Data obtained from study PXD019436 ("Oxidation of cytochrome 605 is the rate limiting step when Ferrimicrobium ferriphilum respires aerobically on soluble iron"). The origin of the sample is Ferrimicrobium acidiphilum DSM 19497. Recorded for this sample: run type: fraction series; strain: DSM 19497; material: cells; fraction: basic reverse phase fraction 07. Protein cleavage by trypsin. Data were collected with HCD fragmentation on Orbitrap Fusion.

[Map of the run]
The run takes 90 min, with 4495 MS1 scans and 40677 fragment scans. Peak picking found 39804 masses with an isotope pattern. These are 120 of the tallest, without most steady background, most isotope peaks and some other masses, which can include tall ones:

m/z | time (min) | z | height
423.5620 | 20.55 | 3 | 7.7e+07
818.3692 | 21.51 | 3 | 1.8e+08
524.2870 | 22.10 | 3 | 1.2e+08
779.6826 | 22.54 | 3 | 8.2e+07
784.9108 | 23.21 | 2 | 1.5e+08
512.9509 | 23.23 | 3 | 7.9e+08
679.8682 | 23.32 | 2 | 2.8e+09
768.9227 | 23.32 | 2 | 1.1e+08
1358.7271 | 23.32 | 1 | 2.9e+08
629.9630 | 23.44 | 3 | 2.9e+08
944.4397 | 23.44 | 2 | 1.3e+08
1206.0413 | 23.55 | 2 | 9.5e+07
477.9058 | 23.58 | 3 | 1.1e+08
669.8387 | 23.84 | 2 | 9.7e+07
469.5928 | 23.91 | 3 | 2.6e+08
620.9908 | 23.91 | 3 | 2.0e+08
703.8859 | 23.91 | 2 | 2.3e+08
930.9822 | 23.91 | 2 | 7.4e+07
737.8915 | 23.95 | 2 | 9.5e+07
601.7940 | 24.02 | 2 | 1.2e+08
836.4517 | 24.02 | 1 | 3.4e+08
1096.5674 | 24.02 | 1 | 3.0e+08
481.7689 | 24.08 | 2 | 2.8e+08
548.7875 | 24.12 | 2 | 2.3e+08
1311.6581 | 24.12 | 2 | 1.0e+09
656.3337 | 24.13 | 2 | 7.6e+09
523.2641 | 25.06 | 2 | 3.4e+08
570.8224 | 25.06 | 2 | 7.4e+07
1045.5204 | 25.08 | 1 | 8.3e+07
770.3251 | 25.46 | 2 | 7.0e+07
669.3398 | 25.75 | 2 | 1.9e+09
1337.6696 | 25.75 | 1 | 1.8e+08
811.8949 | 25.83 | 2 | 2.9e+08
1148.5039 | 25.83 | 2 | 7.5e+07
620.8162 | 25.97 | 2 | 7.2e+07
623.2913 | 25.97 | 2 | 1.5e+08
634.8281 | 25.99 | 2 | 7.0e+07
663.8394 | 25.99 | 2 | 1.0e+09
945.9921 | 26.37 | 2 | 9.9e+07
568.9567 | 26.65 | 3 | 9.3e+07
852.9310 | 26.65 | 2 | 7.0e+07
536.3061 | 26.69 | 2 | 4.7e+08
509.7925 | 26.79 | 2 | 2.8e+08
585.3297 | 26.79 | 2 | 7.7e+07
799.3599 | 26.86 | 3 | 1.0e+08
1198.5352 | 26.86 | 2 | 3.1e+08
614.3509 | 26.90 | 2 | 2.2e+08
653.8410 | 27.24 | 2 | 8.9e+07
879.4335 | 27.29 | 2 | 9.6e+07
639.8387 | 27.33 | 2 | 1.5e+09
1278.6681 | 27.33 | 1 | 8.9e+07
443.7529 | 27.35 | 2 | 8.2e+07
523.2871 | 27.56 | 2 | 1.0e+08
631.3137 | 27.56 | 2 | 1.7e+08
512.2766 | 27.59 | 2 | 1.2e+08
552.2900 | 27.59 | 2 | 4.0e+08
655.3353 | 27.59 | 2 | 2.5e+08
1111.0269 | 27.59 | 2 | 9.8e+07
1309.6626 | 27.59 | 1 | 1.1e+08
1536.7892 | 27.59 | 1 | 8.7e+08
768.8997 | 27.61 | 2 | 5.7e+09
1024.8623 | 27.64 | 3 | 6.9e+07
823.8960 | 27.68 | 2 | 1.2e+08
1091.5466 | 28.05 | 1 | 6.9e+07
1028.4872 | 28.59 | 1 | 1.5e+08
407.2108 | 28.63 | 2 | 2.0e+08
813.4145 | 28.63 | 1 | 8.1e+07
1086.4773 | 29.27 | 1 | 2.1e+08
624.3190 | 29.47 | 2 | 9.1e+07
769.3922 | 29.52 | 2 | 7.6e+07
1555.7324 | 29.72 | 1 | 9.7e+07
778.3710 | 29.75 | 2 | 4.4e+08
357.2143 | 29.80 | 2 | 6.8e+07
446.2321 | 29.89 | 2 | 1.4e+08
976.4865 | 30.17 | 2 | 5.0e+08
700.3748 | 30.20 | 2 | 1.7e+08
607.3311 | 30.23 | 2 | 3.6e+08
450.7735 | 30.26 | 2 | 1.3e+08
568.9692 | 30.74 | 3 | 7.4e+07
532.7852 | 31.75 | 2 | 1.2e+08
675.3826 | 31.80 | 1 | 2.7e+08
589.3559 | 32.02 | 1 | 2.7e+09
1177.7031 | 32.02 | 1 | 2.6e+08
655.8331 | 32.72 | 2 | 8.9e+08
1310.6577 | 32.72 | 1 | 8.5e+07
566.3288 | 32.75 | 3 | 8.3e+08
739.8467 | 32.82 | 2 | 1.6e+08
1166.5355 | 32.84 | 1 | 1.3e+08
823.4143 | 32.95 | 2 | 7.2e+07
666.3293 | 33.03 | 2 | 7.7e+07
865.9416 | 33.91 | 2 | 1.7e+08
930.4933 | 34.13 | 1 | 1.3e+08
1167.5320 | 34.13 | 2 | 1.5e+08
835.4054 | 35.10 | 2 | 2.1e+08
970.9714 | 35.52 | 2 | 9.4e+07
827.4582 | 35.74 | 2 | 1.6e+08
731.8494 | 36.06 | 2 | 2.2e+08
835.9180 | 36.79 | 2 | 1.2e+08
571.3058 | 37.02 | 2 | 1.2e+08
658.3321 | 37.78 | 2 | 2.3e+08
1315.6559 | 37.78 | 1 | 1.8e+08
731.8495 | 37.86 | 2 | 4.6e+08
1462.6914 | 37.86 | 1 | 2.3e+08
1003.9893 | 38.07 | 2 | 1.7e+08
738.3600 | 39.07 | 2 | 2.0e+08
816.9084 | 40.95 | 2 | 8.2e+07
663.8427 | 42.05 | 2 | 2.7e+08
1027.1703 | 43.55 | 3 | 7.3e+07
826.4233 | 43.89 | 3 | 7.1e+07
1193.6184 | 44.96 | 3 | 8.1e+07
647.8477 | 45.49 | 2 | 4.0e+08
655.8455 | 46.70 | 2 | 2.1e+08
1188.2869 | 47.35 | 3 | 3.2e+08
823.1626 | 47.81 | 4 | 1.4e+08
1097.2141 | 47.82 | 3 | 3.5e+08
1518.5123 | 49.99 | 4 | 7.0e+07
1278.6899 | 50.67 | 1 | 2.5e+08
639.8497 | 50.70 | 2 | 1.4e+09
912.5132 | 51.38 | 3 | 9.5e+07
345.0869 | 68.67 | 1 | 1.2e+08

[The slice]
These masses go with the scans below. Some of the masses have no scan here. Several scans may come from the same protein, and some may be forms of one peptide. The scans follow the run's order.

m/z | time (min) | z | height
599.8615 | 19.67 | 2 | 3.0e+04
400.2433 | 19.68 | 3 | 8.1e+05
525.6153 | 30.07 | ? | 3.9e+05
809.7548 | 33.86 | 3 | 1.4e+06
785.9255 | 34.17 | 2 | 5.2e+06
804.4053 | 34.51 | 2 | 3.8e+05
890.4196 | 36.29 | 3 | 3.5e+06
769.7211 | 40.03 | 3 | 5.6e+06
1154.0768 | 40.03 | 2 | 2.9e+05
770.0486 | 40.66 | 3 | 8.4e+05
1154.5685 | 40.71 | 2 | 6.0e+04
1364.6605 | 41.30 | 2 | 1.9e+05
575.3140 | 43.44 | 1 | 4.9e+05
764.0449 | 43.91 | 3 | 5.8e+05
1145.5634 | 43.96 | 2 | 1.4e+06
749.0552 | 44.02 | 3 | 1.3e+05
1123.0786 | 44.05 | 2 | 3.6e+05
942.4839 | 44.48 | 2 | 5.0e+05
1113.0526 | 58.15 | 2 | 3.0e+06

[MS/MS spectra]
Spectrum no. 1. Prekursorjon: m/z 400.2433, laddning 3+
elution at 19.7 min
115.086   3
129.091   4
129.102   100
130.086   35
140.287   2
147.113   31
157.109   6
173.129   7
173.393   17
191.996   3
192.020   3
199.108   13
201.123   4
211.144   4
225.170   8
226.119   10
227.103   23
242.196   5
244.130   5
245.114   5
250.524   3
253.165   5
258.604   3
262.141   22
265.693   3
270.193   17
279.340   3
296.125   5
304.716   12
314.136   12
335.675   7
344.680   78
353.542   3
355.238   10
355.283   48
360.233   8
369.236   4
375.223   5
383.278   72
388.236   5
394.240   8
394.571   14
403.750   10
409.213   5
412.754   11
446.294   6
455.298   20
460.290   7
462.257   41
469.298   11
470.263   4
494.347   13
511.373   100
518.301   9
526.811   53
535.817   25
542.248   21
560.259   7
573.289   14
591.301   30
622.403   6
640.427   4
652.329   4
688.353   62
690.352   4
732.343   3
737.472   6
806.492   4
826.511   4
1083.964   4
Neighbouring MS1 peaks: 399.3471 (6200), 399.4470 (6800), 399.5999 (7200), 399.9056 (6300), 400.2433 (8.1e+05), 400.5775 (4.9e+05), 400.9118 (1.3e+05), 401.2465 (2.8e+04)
Best hit: RLLKPESLDK
Conf.: secure
Could also be: nothing close
Explained peaks:
129.102 y1-H2O
130.086 y1-NH3
147.113 y1
173.129 int SL-CO
199.108 int PE-CO
201.123 int SL
227.103 int PE
242.196 a2
244.130 y2-H2O
245.114 y2-NH3
253.165 b2-NH3
262.141 y2
270.193 b2
296.125 int PES-H2O
304.716 b5++
314.136 int PES
335.675 y6-H2O++
344.680 y6++
355.283 a3
360.233 b6-H2O++
369.236 b6++
375.223 y3
383.278 b3
394.240 precursor-H2O+++
394.571 precursor-NH3+++
403.750 b7-H2O++
412.754 b7++
460.290 b8-H2O++
462.257 y4
469.298 b8++
494.347 b4-NH3
511.373 b4
518.301 b9-NH3++
526.811 b9++
542.248 int PESLD
573.289 y5-H2O
591.301 y5
688.353 y6
737.472 b6
806.492 b7-H2O

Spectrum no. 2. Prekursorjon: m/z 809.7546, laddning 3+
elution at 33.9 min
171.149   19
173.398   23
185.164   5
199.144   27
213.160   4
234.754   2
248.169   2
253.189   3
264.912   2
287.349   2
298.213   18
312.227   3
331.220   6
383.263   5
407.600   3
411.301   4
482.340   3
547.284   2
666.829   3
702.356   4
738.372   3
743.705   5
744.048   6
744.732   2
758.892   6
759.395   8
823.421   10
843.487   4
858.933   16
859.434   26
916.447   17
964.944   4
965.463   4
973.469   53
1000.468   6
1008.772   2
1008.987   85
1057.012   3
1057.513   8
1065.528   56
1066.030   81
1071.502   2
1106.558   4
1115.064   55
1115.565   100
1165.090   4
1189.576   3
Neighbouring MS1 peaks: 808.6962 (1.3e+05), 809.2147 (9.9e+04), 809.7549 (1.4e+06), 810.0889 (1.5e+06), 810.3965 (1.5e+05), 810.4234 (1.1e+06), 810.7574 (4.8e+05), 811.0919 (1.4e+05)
Best hit: VVVLANDAELASNVEQESLDRR
Conf.: secure
Could also be: nothing close
Explained peaks:
171.149 a2
185.164 int VL-CO
199.144 b2
213.160 int VL
298.213 b3
312.227 int VVL
331.220 y2
411.301 b4
482.340 b5
666.829 y11++
702.356 y12++
758.892 y13++
759.395 y13++ iso1
823.421 y14++
858.933 y15++
859.434 y15++ iso1
916.447 y16++
964.944 y17-NH3++
973.469 y17++
1000.468 y18-NH3++
1008.987 y18++
1057.012 y19-NH3++
1065.528 y19++
1066.030 y19++ iso1
1106.558 y20-NH3++
1115.064 y20++
1115.565 y20++ iso1

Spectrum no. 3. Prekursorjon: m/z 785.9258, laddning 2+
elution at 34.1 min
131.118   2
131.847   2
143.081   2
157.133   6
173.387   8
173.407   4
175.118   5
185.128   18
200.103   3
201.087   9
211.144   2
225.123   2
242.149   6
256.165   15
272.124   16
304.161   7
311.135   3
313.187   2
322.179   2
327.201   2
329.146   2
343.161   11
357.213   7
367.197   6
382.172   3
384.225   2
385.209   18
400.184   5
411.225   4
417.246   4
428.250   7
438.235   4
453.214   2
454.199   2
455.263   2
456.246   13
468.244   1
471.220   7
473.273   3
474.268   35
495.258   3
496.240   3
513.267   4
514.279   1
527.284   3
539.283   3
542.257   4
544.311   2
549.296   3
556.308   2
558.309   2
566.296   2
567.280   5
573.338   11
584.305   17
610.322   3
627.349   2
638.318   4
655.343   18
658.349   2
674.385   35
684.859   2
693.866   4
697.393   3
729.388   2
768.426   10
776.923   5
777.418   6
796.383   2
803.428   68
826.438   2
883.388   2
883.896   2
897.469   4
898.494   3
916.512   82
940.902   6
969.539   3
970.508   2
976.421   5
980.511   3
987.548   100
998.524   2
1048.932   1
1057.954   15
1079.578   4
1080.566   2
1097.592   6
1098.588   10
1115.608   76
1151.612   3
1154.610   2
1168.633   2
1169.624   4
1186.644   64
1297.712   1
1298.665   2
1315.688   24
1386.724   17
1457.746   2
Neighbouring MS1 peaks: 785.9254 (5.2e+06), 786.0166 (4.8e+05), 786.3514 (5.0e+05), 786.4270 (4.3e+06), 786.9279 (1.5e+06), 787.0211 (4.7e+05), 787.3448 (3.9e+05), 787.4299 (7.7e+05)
Best hit: LAAEAQALETVGLER
Conf.: secure
Could also be: nothing close
Explained peaks:
143.081 int AA
157.133 a2
175.118 y1
185.128 b2
200.103 int AQ
201.087 int AE
256.165 b3
272.124 int AAE
304.161 y2
311.135 int EAQ-H2O
313.187 int QAL
329.146 int EAQ
343.161 int AAEA
357.213 a4
367.197 b4-H2O
384.225 int AQAL
385.209 b4
400.184 int AEAQ
417.246 y3
428.250 a5
438.235 b5-H2O
456.246 b5
474.268 y4
549.296 y10-H2O++
556.308 y5-NH3
558.309 y10++
566.296 b6-H2O
567.280 b6-NH3
573.338 y5
584.305 b6
627.349 a7
638.318 b7-NH3
655.343 b7
658.349 y12++
674.385 y6
684.859 y13-H2O++
693.866 y13++
729.388 y14++
768.426 b8
776.923 precursor-H2O++
777.418 precursor-NH3++
803.428 y7
897.469 b9
898.494 y8-H2O
916.512 y8
969.539 y9-H2O
980.511 b10-H2O
987.548 y9
998.524 b10
1079.578 b11-H2O
1080.566 b11-NH3
1097.592 b11
1098.588 y10-NH3
1115.608 y10
1154.610 b12
1168.633 y11-H2O
1169.624 y11-NH3
1186.644 y11
1298.665 y12-NH3
1315.688 y12
1386.724 y13

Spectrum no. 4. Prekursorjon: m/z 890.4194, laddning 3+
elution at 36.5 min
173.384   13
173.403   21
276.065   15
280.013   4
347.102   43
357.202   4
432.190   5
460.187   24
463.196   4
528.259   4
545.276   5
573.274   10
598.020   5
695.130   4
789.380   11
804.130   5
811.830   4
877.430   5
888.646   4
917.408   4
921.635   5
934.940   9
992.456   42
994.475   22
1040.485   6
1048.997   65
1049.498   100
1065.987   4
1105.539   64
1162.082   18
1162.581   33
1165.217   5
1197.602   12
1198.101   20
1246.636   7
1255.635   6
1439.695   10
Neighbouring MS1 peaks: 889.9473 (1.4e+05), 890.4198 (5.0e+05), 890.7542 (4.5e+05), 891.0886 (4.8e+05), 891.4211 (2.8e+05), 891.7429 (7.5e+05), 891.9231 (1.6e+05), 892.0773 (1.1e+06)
Best hit: C[+57.0215]DALLLDDNSISETKPYMEIGER
Conf.: probable
Could also be: nothing close
Explained peaks:
276.065 b2
347.102 b3
432.190 a4
460.187 b4
545.276 a5
573.274 b5
877.430 y15++
934.940 y16++
992.456 y17++
994.475 y8
1040.485 y18-NH3++
1048.997 y18++
1049.498 y18++ iso1
1105.539 y19++
1162.082 y20++
1162.581 y20++ iso1
1197.602 y21++
1198.101 y21++ iso1
1439.695 y12

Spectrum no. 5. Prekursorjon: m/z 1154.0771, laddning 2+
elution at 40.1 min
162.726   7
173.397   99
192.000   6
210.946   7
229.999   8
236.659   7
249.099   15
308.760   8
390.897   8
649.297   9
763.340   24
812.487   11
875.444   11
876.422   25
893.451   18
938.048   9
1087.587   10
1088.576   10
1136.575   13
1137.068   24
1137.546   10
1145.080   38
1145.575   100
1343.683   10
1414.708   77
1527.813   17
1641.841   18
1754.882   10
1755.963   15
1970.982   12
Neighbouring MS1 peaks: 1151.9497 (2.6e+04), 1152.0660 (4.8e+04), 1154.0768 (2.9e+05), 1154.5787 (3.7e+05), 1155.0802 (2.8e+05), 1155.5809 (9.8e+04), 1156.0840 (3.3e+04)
Best hit: QHASELNLPDDLTLEELVDR
Conf.: probable
Could also be: nothing close
Explained peaks:
249.099 b2-NH3
649.297 b6-NH3
763.340 b7-NH3
875.444 b8-H2O
876.422 b8-NH3
893.451 b8
1087.587 y9
1145.080 precursor-H2O++
1145.575 precursor-NH3++
1414.708 y12
1527.813 y13
1641.841 y14
1754.882 y15
1970.982 y17

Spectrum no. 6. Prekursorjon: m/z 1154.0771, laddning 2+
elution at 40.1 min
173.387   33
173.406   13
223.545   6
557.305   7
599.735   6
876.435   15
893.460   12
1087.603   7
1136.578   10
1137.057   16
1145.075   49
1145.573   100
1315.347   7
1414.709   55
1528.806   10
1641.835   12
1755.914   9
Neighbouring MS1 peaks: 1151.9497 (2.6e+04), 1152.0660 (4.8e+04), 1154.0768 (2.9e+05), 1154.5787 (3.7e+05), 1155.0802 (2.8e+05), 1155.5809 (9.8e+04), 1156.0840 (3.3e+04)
The same precursor as scan 5 and at about the same time. The peaks in common include that scan's b8, y9, y12 and y14.
Best hit: QHASELNLPDDLTLEELVDR
Conf.: uncertain
Could also be: nothing close
Explained peaks:
876.435 b8-NH3
893.460 b8
1087.603 y9
1145.075 precursor-H2O++
1145.573 precursor-NH3++
1414.709 y12
1641.835 y14

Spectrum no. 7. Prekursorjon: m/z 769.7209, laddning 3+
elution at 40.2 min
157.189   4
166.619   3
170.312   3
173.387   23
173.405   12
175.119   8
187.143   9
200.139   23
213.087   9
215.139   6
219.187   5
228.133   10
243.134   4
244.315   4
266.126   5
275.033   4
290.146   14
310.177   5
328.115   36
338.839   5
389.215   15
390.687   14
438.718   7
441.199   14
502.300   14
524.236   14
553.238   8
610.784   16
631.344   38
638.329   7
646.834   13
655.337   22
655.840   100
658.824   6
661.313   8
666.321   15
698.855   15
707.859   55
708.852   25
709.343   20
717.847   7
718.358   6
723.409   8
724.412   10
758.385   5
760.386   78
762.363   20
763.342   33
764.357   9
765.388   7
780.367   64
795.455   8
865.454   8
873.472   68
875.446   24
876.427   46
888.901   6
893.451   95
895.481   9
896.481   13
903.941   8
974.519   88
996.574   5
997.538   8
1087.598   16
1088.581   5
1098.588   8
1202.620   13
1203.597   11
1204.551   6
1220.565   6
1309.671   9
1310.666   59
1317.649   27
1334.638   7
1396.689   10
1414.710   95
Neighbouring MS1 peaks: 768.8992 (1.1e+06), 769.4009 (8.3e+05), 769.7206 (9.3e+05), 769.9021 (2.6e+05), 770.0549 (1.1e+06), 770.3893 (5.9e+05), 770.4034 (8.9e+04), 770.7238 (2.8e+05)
Same neutral mass as scan 5, at another charge and at about the same time. Shared peaks include scan 5's b8, y9 and y12.
Best hit: QHASELNLPDDLTLEELVDR
Conf.: secure
Could also be: nothing close
Explained peaks:
175.119 y1
187.143 int LT-CO
200.139 int LN-CO
213.087 int PD
215.139 int LT
228.133 int LN
243.134 int EL
266.126 b2
290.146 y2
328.115 int PDD
389.215 y3
390.687 b7++
438.718 b8-NH3++
441.199 int LPDD
502.300 y4
553.238 b5
610.784 b11++
631.344 y5
638.329 a6
666.321 b6
698.855 y12-H2O++
707.859 y12++
717.847 b13++
760.386 y6
763.342 b7-NH3
765.388 b14-H2O++
780.367 b7
865.454 a8
873.472 y7
875.446 b8-H2O
876.427 b8-NH3
893.451 b8
974.519 y8
1087.598 y9
1202.620 y10
1220.565 b11
1317.649 y11
1396.689 y12-H2O
1414.710 y12

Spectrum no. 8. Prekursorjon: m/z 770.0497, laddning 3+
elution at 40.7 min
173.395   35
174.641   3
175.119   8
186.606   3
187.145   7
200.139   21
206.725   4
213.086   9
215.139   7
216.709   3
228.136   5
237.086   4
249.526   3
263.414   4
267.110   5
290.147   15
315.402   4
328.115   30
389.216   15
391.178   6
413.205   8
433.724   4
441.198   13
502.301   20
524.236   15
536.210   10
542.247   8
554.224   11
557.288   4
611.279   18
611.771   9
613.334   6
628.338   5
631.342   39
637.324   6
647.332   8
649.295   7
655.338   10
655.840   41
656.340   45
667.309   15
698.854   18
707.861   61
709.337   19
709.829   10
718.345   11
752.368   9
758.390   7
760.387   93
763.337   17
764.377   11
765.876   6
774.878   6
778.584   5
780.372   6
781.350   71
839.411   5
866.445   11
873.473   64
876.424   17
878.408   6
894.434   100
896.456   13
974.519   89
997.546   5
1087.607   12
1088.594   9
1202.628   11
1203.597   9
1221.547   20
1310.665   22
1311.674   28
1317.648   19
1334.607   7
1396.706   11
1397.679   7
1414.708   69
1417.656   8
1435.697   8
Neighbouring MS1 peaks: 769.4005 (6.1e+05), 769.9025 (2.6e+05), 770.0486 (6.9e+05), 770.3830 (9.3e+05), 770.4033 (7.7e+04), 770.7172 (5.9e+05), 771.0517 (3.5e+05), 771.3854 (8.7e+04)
Compared with scan 7, this peptide measures about 0.99 Da heavier. Recurring here: scan 7's y6, y7, y8, y9, y10, y11, y12 and y12++. Shifted by that mass, divided by the ion's charge: scan 7's b2 to 267.110, b5 to 554.224, b6 to 667.309, b7 to 781.350, b7++ to 391.178.
Best hit: Q[+0.9840]HASELNLPDDLTLEELVDR
Conf.: secure
Could also be: nothing close
Explained peaks:
175.119 y1
187.145 int LT-CO
200.139 int LN-CO
213.086 int PD
215.139 int LT
228.136 int LN
267.110 b2
290.147 y2
328.115 int PDD
389.216 y3
391.178 b7++
441.198 int LPDD
502.301 y4
536.210 b5-H2O
542.247 int PDDLT
554.224 b5
611.279 b11++
613.334 y5-H2O
631.342 y5
649.295 b6-H2O
667.309 b6
698.854 y12-H2O++
707.861 y12++
709.337 b13-H2O++
709.829 b13-NH3++
718.345 b13++
760.387 y6
763.337 b7-H2O
764.377 precursor-NH3+++
765.876 b14-H2O++
774.878 b14++
781.350 b7
839.411 b15++
866.445 a8
873.473 y7
876.424 b8-H2O
894.434 b8
974.519 y8
1087.607 y9
1202.628 y10
1221.547 b11
1317.648 y11
1334.607 b12
1396.706 y12-H2O
1397.679 y12-NH3
1414.708 y12
1417.656 b13-H2O
1435.697 b13

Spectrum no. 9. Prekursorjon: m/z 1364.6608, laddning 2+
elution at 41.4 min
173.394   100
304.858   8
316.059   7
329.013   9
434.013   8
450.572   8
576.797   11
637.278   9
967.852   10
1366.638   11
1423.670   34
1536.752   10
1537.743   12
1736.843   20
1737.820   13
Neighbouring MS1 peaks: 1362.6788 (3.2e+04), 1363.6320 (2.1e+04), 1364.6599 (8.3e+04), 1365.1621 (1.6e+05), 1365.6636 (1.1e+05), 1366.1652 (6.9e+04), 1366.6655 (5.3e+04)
Best hit: LAEIYDTSVAELGGVM[+15.9949]SEDLTEELK
Conf.: uncertain
Could also be: nothing close
Explained peaks:
1366.638 y12
1423.670 y13
1536.752 y14
1537.743 y14 iso1
1736.843 y16

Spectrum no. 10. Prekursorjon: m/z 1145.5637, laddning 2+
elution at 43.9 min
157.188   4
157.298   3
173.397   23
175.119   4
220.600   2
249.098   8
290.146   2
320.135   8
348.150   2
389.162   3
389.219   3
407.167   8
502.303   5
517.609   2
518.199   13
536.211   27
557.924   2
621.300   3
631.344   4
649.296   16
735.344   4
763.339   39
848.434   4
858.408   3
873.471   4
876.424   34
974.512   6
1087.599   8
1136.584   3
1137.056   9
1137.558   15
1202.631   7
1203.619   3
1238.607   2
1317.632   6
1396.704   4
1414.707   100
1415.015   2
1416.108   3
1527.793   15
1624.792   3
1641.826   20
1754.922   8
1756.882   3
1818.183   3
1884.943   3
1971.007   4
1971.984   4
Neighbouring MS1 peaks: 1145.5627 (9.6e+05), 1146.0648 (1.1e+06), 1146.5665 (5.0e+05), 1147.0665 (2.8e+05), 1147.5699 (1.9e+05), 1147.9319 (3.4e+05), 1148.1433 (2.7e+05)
Compared with scan 5, this peptide measures about 17.03 Da lighter. The peaks in common include scan 5's y9, y12, y13, y14 and y17. Shifted by that mass: that scan's b8 to 876.424.
Best hit: [-17.0265]-QHASELNLPDDLTLEELVDR
Conf.: secure
Could also be: nothing close
Explained peaks:
175.119 y1
249.098 b2
290.146 y2
320.135 b3
389.162 b4-H2O
389.219 y3
407.167 b4
502.303 y4
518.199 b5-H2O
536.211 b5
621.300 a6
631.344 y5
649.296 b6
735.344 a7
763.339 b7
858.408 b8-H2O
873.471 y7
876.424 b8
974.512 y8
1087.599 y9
1137.056 precursor-NH3++
1137.558 precursor-NH3++ iso1
1202.631 y10
1396.704 y12-H2O
1414.707 y12
1527.793 y13
1624.792 y14-NH3
1641.826 y14
1754.922 y15
1971.007 y17

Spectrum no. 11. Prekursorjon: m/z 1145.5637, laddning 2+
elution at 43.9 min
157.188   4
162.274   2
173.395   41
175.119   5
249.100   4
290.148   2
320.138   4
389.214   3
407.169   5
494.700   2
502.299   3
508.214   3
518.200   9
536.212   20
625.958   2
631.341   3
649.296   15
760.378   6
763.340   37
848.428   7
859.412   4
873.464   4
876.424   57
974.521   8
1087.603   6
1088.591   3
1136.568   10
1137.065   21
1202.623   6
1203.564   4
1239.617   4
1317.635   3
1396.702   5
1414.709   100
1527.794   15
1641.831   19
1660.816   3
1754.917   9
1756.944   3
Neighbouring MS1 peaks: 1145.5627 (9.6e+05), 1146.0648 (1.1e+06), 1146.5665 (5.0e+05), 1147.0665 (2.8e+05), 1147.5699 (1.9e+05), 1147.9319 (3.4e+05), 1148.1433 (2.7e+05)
Same precursor as scan 10 and at about the same time. Recurring here: that scan's y7, y8, y9, y10, y12, y13, y14 and y15.
Best hit: [-17.0265]-QHASELNLPDDLTLEELVDR
Conf.: secure
Could also be: nothing close
Explained peaks:
175.119 y1
249.100 b2
290.148 y2
320.138 b3
389.214 y3
407.169 b4
502.299 y4
508.214 a5
518.200 b5-H2O
536.212 b5
631.341 y5
649.296 b6
760.378 y6
763.340 b7
848.428 a8
873.464 y7
876.424 b8
974.521 y8
1087.603 y9
1136.568 precursor-H2O++
1137.065 precursor-NH3++
1202.623 y10
1396.702 y12-H2O
1414.709 y12
1527.794 y13
1641.831 y14
1754.917 y15

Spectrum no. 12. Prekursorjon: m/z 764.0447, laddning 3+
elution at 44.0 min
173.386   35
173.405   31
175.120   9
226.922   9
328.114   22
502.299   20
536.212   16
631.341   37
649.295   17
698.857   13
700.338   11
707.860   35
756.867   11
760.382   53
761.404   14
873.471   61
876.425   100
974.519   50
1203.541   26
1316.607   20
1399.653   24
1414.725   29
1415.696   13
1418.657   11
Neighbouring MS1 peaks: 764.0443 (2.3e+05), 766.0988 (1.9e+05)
Same neutral mass as scan 10, at another charge and at about the same time. Shared peaks include that scan's b6, b8, y1, y4, y5, y7, y8 and y12.
Best hit: [-17.0265]-QHASELNLPDDLTLEELVDR
Conf.: secure
Could also be: nothing close
Explained peaks:
175.120 y1
328.114 int PDD
502.299 y4
536.212 b5
631.341 y5
649.295 b6
698.857 y12-H2O++
700.338 b13-H2O++
707.860 y12++
756.867 b14-H2O++
760.382 y6
873.471 y7
876.425 b8
974.519 y8
1203.541 b11
1316.607 b12
1399.653 b13-H2O
1414.725 y12

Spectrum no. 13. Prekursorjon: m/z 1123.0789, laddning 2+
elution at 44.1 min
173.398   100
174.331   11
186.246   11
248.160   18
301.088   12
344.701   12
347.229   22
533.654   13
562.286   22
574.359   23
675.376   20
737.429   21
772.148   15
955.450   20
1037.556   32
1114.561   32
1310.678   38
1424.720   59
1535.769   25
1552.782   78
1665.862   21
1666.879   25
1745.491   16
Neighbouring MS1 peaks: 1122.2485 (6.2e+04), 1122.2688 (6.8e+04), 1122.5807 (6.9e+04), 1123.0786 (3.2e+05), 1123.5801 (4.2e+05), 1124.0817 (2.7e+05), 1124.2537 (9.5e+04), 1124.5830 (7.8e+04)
Best hit: ITYTTIQNWSSNVYNLVTK
Conf.: secure
Could also be: nothing close
Explained peaks:
248.160 y2
347.229 y3
562.286 b5-H2O
574.359 y5
675.376 b6-H2O
737.429 y6
1037.556 y9
1114.561 precursor-NH3++
1310.678 y11
1424.720 y12
1535.769 y13-NH3
1552.782 y13
1665.862 y14
1666.879 y14 iso1

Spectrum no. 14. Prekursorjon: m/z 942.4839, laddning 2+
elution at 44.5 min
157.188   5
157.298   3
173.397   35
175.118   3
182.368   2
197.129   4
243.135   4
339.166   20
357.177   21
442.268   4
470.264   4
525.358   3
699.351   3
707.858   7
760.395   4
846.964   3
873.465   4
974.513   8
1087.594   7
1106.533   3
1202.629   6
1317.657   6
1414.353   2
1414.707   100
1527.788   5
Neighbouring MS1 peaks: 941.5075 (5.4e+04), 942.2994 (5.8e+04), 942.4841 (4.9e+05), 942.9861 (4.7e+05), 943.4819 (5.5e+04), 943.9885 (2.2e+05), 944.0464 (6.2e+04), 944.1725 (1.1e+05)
Against scan 5, the neutral mass is about 423.19 Da lighter. Recurring here: scan 5's y9, y12 and y13. Moved by the same mass: scan 5's b8 to 470.264 (b4 here).
Best hit: ELNLPDDLTLEELVDR
Conf.: secure
Could also be: nothing close
Explained peaks:
175.118 y1
243.135 b2
339.166 b3-H2O
357.177 b3
442.268 a4
470.264 b4
699.351 y12-NH3++
707.858 y12++
760.395 y6
873.465 y7
974.513 y8
1087.594 y9
1202.629 y10
1317.657 y11
1414.707 y12
1527.788 y13

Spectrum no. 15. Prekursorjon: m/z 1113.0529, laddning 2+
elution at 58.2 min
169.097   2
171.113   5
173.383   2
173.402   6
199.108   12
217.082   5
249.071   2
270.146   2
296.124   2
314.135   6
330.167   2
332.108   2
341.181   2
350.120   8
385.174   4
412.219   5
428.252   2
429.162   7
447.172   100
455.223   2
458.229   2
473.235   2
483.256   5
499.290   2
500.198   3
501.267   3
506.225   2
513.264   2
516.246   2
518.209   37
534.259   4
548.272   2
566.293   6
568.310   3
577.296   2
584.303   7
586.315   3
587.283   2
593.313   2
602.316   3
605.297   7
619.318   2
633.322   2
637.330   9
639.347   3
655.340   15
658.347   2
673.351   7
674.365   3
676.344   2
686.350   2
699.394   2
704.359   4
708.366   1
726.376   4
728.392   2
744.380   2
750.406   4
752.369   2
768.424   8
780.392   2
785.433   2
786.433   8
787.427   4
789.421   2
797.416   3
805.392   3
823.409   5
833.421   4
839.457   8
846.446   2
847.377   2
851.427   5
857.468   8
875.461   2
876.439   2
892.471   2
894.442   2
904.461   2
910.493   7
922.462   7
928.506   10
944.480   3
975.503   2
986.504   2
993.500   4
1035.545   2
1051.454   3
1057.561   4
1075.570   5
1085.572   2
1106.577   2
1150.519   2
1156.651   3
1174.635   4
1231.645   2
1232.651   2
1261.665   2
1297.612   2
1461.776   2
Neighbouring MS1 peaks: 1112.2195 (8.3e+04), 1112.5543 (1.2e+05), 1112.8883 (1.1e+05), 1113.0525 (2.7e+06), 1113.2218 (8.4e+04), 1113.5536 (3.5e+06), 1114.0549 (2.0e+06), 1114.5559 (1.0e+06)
Best hit: no peptide assigned

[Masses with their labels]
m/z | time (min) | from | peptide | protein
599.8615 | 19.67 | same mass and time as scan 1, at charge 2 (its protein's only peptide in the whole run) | RLLKPESLDK | yghB2 (rests on one peptide)
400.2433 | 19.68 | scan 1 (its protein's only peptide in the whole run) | RLLKPESLDK | yghB2 (rests on one peptide)
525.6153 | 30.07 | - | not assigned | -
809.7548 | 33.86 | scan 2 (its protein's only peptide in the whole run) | VVVLANDAELASNVEQESLDRR | atpC (rests on one peptide)
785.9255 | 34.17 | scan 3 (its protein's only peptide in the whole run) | LAAEAQALETVGLER | Uncharacterized protein (A0A0D8FXK9) (rests on one peptide)
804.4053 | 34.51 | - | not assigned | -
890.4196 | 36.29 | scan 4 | C[+57.0215]DALLLDDNSISETKPYMEIGER | sufB
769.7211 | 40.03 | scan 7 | QHASELNLPDDLTLEELVDR | estB
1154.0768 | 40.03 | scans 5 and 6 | QHASELNLPDDLTLEELVDR | estB
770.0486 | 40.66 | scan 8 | Q[+0.9840]HASELNLPDDLTLEELVDR | estB
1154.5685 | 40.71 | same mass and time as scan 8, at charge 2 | Q[+0.9840]HASELNLPDDLTLEELVDR | estB
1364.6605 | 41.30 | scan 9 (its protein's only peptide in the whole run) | LAEIYDTSVAELGGVM[+15.9949]SEDLTEELK (uncertain) | Bacterial proteasome activator (A0A0D8FSK4), if the peptide is right (rests on one peptide)
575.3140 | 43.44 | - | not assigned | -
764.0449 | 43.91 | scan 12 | [-17.0265]-QHASELNLPDDLTLEELVDR | estB
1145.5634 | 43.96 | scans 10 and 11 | [-17.0265]-QHASELNLPDDLTLEELVDR | estB
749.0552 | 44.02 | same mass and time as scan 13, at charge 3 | ITYTTIQNWSSNVYNLVTK | sufB
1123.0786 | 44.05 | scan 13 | ITYTTIQNWSSNVYNLVTK | sufB
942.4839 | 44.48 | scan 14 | ELNLPDDLTLEELVDR | estB
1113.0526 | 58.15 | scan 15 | not assigned | -

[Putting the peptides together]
- Scans 4 and 13: 2 peptides of FeS cluster assembly protein SufB (sufB, A0A0D8FY05). These scans cover residues 257-275 and 376-398 of its 466 residues.
- Scans 5, 7, 8, 10, 11, 12 and 14: 2 peptides of Esterase EstB (estB, A0A0D8FW47). These scans cover residues 157-176 of its 407 residues. Scan 6 may belong here too.